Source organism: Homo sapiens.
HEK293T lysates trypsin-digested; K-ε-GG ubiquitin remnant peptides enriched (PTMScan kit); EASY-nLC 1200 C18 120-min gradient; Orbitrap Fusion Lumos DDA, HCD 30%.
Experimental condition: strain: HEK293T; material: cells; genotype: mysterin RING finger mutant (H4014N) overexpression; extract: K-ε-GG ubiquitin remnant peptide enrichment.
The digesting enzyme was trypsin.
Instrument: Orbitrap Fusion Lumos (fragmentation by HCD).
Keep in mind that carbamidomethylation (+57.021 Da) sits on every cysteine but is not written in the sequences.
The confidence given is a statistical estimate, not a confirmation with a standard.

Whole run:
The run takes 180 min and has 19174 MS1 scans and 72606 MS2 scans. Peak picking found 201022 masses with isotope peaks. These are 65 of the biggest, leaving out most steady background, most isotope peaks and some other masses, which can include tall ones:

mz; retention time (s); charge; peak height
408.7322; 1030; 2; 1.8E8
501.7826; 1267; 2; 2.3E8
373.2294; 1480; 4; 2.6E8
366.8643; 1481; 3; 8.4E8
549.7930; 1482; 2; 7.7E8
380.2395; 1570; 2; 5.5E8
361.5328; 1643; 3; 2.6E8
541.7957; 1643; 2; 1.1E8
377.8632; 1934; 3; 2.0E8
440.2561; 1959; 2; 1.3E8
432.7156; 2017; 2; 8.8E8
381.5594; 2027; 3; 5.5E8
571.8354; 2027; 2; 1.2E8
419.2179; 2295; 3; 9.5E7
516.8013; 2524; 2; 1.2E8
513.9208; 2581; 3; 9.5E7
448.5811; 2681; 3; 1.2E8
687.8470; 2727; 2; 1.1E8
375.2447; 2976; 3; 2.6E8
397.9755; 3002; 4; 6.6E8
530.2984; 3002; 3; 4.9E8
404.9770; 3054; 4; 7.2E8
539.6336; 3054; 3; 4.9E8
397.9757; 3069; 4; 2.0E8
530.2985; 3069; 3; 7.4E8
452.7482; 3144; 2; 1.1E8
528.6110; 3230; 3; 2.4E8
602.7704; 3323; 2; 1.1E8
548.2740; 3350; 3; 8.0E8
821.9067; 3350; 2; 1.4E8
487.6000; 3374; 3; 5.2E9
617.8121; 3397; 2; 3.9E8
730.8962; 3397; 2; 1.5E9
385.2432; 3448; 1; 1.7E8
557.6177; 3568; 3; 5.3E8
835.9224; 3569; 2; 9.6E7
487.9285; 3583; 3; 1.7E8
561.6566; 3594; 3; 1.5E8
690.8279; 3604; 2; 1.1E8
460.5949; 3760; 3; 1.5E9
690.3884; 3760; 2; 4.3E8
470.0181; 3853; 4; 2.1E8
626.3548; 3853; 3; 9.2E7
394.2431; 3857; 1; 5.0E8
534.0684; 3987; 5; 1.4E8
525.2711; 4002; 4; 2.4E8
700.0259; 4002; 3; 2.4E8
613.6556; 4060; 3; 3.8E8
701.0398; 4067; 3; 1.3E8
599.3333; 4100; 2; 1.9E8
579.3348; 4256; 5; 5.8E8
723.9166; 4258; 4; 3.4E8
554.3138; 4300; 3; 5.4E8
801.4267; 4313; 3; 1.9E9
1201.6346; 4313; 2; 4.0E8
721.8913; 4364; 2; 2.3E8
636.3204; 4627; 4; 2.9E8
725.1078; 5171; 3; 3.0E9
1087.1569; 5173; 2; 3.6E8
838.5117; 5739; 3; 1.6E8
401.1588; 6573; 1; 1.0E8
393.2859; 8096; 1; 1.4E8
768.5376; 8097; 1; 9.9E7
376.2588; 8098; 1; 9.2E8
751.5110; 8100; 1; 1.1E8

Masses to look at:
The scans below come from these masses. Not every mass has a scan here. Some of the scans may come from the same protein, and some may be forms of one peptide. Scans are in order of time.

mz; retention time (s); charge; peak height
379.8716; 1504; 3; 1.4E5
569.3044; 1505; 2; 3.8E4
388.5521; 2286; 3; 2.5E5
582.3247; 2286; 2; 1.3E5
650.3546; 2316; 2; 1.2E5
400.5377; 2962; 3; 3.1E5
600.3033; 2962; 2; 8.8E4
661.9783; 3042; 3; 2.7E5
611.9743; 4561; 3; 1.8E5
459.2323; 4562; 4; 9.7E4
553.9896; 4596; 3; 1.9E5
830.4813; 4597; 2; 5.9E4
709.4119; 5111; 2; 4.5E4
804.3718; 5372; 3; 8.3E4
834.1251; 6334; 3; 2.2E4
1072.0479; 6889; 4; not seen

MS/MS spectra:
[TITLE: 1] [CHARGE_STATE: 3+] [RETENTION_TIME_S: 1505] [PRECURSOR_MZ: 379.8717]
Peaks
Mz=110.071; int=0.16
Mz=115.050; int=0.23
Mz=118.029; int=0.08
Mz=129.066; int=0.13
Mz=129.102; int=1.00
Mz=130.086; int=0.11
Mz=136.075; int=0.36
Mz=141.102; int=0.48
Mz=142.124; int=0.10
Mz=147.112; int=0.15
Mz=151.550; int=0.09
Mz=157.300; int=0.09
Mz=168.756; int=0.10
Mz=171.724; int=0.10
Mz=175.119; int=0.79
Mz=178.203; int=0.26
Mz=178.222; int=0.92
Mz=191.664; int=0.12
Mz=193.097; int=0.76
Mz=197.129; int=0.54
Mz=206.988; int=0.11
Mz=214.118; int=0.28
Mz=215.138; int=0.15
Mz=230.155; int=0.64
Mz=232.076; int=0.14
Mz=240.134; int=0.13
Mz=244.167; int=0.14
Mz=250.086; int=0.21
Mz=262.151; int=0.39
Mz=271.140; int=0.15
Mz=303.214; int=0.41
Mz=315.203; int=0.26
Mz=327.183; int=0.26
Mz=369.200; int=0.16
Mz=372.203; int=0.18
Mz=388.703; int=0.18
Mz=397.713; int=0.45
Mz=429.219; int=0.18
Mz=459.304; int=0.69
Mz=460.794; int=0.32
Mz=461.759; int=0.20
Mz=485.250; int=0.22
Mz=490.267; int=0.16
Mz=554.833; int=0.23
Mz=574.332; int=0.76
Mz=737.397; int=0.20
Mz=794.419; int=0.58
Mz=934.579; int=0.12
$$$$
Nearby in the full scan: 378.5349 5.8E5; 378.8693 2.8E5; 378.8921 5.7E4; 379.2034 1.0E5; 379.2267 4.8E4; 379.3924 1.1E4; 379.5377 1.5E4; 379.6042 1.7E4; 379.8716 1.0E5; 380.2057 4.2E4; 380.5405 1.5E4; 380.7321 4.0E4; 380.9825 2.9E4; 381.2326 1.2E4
Peptide call: TK[+114.0429]GYDGVKR (prob. 99%)
Labelled peaks:
* 175.119 = y1
* 303.214 = y2
* 459.304 = y4
* 230.155 = y4++
* 574.332 = y5
* 737.397 = y6
* 369.200 = y6++
* 794.419 = y7
* 397.713 = y7++
* 388.703 = y7-H2O++
* 136.075 = Imm-Y

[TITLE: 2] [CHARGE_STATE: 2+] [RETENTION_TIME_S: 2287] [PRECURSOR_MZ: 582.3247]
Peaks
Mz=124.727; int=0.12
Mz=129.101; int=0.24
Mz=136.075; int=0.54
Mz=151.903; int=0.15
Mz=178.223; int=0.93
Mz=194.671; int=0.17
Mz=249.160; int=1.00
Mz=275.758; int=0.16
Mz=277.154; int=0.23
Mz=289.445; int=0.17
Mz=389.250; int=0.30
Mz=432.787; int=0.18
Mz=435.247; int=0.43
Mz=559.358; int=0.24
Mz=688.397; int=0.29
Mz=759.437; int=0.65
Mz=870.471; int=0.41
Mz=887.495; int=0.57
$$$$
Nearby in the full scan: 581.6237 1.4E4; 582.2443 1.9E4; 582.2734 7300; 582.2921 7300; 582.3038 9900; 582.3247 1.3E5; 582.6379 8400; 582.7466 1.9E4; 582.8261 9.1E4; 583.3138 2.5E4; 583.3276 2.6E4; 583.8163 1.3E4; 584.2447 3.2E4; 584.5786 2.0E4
Peptide call: YLQAEAVK[+114.0429]K (prob. 95%)
Labelled peaks:
* 389.250 = y2
* 559.358 = y4
* 688.397 = y5
* 759.437 = y6
* 887.495 = y7
* 277.154 = b2
* 129.101 = y1-H2O
* 870.471 = y7-NH3
* 435.247 = y7-H2O++
* 249.160 = a2
* 136.075 = Imm-Y

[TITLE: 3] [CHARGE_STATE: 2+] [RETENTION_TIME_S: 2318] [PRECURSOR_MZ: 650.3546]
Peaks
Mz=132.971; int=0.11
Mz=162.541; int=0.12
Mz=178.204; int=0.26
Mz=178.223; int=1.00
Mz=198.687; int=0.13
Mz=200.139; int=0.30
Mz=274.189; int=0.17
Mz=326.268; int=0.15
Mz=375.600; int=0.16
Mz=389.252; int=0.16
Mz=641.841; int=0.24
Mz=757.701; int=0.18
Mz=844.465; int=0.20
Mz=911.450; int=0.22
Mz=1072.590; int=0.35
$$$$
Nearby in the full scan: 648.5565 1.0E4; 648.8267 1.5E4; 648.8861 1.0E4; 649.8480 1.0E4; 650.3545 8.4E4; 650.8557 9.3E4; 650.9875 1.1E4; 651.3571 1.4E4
Peptide call: NLDISRPDK[+114.0429]K (prob. 80%); NLDISRPDKK[+114.0429] (prob. 5%)
Localization is not certain.
Labelled peaks (best match):
* 389.252 = y2
* 844.465 = y6
* 1072.590 = y8
* 911.450 = b8
* 200.139 = a2
* 641.841 = prec-NH3++

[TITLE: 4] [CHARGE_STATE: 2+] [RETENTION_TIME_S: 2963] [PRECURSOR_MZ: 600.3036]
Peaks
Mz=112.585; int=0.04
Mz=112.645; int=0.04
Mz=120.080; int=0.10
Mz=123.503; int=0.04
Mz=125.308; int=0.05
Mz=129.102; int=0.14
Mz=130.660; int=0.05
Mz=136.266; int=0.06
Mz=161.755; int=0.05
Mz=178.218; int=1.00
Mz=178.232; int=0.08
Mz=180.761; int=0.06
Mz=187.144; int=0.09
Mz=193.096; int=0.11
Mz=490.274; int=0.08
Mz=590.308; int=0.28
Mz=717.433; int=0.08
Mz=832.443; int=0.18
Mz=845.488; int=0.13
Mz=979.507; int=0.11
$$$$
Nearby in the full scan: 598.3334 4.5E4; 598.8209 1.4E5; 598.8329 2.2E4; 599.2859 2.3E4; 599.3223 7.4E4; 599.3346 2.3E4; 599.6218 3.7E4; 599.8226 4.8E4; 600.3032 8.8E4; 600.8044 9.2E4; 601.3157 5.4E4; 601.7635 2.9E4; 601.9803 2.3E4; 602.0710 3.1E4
Peptide call: GYFK[+114.0429]MNVAR (prob. 90%)
Labelled peaks:
* 590.308 = y5
* 832.443 = y6
* 979.507 = y7
* 193.096 = a2
* 120.080 = Imm-F

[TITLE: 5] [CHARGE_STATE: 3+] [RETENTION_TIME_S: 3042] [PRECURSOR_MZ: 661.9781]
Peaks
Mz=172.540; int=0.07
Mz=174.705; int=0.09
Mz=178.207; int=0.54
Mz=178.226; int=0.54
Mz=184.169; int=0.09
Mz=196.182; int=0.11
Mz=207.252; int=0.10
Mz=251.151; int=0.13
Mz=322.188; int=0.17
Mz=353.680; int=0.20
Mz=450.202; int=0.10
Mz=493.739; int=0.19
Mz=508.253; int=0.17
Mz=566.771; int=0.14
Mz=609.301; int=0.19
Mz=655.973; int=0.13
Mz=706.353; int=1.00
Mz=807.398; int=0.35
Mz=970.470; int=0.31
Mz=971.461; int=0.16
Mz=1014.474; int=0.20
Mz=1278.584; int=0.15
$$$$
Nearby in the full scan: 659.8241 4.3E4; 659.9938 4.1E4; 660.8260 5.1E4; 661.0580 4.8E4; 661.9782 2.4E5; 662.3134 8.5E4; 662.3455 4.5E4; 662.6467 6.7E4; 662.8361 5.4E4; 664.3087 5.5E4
Peptide call: HIK[+114.0429]ENDYYTPTGEFR (prob. 99%)
Labelled peaks:
* 322.188 = y2
* 508.253 = y4
* 609.301 = y5
* 706.353 = y6
* 353.680 = y6++
* 807.398 = y7
* 970.470 = y8
* 251.151 = b2
* 1014.474 = b7
* 1278.584 = b9
* 655.973 = prec-H2O+++

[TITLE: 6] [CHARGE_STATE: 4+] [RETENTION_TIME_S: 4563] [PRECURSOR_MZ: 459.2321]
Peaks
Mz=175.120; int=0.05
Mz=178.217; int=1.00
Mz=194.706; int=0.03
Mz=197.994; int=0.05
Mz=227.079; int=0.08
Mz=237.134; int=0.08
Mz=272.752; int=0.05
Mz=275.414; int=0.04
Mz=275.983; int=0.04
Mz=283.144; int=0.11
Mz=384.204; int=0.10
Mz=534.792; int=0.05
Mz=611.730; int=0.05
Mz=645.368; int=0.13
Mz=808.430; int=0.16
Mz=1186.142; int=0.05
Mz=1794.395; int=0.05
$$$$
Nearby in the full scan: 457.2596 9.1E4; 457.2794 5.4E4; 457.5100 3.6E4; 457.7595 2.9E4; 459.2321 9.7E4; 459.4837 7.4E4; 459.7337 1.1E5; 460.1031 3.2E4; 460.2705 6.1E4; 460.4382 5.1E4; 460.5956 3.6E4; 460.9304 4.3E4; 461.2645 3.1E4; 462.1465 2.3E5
Peptide call: VHFFNSFFYDK[+114.0429]LR (prob. 90%)
Labelled peaks:
* 175.120 = y1
* 645.368 = y4
* 808.430 = y5
* 237.134 = b2
* 384.204 = b3

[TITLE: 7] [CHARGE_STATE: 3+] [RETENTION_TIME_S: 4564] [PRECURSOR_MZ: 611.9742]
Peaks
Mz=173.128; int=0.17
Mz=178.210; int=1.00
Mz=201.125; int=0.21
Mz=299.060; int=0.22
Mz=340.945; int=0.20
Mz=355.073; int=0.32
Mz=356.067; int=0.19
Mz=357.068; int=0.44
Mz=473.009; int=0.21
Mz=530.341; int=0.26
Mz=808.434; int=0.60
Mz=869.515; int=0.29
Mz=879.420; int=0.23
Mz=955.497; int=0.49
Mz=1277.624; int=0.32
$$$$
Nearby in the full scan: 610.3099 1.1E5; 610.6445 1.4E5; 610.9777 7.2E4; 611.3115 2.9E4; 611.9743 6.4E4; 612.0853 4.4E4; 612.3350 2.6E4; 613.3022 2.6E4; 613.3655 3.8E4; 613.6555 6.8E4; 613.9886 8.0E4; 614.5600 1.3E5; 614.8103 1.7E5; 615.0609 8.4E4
Peptide call: VHFFNSFFYDK[+114.0429]LR (prob. 90%)
Labelled peaks:
* 530.341 = y3
* 808.434 = y5
* 955.497 = y6
* 879.420 = b7

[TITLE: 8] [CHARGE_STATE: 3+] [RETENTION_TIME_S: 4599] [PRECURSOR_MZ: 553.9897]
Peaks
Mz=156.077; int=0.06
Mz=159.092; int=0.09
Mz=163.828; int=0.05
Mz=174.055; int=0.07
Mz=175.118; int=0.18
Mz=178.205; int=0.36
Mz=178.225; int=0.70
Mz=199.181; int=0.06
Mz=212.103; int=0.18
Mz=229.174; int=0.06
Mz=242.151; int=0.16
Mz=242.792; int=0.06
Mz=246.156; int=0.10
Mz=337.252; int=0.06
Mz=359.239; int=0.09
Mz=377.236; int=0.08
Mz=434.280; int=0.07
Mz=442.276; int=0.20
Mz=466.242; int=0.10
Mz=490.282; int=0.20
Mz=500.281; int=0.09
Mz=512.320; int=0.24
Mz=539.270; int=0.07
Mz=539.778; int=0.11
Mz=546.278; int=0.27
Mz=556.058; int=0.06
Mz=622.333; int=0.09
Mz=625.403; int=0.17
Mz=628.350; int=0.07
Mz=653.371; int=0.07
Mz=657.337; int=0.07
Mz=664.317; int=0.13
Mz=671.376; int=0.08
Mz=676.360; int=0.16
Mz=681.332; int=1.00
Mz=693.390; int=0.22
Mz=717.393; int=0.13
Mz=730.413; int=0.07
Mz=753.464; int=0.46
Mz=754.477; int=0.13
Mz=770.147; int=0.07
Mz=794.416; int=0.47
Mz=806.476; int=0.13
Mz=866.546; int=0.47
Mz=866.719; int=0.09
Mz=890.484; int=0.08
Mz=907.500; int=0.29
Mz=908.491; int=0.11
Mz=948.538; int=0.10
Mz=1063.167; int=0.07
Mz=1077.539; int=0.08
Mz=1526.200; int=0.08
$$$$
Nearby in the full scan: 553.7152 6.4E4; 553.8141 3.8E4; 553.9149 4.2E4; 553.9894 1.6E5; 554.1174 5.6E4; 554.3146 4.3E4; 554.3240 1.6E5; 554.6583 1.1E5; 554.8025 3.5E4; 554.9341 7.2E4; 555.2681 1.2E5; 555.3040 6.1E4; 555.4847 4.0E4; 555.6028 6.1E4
Peptide call: K[+114.0429]GLVLQLIQSYQR (prob. 99%)
Labelled peaks:
* 175.118 = y1
* 466.242 = y3
* 681.332 = y5
* 794.416 = y6
* 907.500 = y7
* 512.320 = b4
* 625.403 = b5
* 753.464 = b6
* 377.236 = b6++
* 866.546 = b7
* 242.151 = internal-LQ

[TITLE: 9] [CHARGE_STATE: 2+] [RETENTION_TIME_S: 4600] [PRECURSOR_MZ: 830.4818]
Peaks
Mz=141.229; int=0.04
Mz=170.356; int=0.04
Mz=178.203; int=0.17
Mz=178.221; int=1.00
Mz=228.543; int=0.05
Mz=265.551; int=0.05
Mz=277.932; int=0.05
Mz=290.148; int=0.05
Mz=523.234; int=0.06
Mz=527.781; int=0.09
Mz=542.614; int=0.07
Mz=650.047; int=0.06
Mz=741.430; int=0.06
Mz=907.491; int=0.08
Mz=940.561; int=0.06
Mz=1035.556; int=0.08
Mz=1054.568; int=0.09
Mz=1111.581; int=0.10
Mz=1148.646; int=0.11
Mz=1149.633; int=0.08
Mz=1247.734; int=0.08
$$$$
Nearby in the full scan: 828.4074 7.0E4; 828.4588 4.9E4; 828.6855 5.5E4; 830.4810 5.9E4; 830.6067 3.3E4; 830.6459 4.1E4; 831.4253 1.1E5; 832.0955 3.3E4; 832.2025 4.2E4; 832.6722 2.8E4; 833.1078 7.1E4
Peptide call: K[+114.0429]GLVLQLIQSYQR (prob. 90%)
Labelled peaks:
* 907.491 = y7
* 1035.556 = y8
* 1148.646 = y9
* 1247.734 = y10

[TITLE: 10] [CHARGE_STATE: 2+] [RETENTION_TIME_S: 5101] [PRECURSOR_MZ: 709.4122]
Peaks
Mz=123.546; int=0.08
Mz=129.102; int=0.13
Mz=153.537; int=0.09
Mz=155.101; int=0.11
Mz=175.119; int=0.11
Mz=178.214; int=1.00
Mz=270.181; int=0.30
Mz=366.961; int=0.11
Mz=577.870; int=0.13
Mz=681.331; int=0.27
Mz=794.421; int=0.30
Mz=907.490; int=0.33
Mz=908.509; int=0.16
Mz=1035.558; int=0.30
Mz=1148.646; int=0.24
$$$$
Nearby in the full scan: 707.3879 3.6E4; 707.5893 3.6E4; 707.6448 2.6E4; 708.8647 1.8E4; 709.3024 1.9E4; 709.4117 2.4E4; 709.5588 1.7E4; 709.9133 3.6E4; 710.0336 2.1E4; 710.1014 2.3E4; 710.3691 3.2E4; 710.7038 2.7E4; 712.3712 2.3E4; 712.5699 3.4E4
Relative to scan 8, the neutral mass is about 242.14 Da lighter. Recurring here: scan 8's y1, y5, y6 and y7. Moved by the same mass: scan 8's b4 to 270.181 (b3 here).
Peptide call: GLVLQLIQSYQR (prob. 99%)
Labelled peaks:
* 175.119 = y1
* 681.331 = y5
* 794.421 = y6
* 907.490 = y7
* 1035.558 = y8
* 1148.646 = y9
* 270.181 = b3

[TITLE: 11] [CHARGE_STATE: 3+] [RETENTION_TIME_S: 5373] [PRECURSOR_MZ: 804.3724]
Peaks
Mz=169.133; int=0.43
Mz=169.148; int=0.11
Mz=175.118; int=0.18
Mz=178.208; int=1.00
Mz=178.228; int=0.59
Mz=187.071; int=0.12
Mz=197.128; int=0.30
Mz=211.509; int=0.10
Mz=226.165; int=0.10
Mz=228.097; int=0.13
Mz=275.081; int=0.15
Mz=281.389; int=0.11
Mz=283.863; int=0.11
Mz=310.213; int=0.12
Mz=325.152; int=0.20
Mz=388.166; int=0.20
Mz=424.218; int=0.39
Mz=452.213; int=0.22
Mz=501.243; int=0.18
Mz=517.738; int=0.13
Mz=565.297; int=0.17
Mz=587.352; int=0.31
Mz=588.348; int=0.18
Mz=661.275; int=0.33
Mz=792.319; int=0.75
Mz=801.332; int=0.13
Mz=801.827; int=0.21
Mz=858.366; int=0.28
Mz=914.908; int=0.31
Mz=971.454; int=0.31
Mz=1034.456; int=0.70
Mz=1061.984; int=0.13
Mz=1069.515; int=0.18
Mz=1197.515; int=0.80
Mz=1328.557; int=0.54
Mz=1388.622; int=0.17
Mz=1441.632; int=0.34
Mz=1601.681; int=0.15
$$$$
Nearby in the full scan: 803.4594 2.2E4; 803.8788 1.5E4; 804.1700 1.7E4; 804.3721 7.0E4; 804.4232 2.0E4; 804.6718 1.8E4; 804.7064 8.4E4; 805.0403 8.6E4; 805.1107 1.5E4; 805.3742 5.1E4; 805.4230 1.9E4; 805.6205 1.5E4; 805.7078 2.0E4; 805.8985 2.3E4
Peptide call: EGSPVLLNCLMYK[+114.0429]MCYYR (prob. 99%)
Labelled peaks:
* 175.118 = y1
* 501.243 = y3
* 661.275 = y4
* 792.319 = y5
* 1034.456 = y6
* 517.738 = y6++
* 1197.515 = y7
* 1328.557 = y8
* 1441.632 = y9
* 1601.681 = y10
* 801.332 = y10++
* 858.366 = y11++
* 914.908 = y12++
* 971.454 = y13++
* 1069.515 = y15++
* 187.071 = b2
* 452.213 = b5-H2O
* 565.297 = b6-H2O
* 169.133 = internal-PV-CO
* 197.128 = internal-PV
* 275.081 = internal-NC
* 310.213 = internal-PVL
* 388.166 = internal-LNC
* 801.827 = y10++ iso1

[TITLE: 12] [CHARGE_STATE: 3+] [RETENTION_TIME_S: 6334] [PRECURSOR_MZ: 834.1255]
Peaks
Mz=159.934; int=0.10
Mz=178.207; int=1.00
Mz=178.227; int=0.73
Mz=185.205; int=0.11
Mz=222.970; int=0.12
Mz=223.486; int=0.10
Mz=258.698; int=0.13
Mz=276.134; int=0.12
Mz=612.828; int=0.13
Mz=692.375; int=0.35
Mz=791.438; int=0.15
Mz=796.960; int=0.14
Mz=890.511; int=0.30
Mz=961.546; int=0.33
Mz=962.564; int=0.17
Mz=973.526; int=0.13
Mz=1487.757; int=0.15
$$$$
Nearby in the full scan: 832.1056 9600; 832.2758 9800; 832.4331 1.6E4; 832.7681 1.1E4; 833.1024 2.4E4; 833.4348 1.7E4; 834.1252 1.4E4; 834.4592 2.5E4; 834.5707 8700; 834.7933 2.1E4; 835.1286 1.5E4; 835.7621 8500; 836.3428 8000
Peptide call: ELK[+114.0429]DAGAGLLAAAMIAVVPGYISR (prob. 60%)
Labelled peaks:
* 692.375 = y6
* 791.438 = y7
* 890.511 = y8
* 961.546 = y9
* 612.828 = b12++
* 973.526 = b20-NH3++

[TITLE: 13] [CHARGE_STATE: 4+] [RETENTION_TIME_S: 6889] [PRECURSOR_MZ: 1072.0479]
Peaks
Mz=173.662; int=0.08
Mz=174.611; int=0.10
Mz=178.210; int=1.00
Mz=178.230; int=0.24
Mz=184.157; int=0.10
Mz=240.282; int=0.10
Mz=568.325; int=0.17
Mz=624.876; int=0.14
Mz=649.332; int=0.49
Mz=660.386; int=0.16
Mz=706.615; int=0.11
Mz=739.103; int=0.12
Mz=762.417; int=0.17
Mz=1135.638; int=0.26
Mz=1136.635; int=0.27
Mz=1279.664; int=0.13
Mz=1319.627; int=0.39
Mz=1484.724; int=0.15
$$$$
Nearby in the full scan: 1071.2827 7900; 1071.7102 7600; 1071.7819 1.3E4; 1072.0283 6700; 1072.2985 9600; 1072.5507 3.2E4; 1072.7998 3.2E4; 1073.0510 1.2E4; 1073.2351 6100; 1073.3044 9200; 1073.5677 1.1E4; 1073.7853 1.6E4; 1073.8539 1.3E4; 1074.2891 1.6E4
Peptide call: ILQQIEEPLALASGALPDWCEQLTSK[+114.0429]CPFLIPFETR (prob. 60%)
Labelled peaks:
* 649.332 = y5
* 762.417 = y6
* 1279.664 = y10
* 1319.627 = y20++
* 1135.638 = b10
* 1136.635 = b10 iso1

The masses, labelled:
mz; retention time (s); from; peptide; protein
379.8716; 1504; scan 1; TK[+114.0429]GYDGVKR; SENP3
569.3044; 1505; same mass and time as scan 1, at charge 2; TK[+114.0429]GYDGVKR; SENP3
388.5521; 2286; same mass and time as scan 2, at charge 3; YLQAEAVK[+114.0429]K; SENP3
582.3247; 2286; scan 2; YLQAEAVK[+114.0429]K; SENP3
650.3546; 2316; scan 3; NLDISRPDK[+114.0429]K (site uncertain); STT3A
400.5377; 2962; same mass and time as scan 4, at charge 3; GYFK[+114.0429]MNVAR; SENP3
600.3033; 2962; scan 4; GYFK[+114.0429]MNVAR; SENP3
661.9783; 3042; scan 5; HIK[+114.0429]ENDYYTPTGEFR; STT3A
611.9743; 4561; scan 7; VHFFNSFFYDK[+114.0429]LR; SENP3
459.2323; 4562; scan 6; VHFFNSFFYDK[+114.0429]LR; SENP3
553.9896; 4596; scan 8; K[+114.0429]GLVLQLIQSYQR; SENP3
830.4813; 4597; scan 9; K[+114.0429]GLVLQLIQSYQR; SENP3
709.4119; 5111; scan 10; GLVLQLIQSYQR; SENP3
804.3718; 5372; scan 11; EGSPVLLNCLMYK[+114.0429]MCYYR; STT3A
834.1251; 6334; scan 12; ELK[+114.0429]DAGAGLLAAAMIAVVPGYISR (uncertain); STT3A, if the peptide is right
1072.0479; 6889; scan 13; ILQQIEEPLALASGALPDWCEQLTSK[+114.0429]CPFLIPFETR (uncertain); HECTD1, if the peptide is right

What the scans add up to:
- Scans 1, 2, 4, 6, 7, 8, 9 and 10: 6 peptides of Sentrin-specific protease 3 (SENP3, Q9H4L4). These scans cover residues 357-369, 422-443, 498-506 and 517-525 of its 574 residues.
- Scans 3, 5 and 11: 3 peptides of Dolichyl-diphosphooligosaccharide--protein glycosyltransferase subunit STT3A (STT3A, P46977). These scans cover residues 432-441, 611-625 and 629-646 of its 705 residues. Scan 12 may belong here too.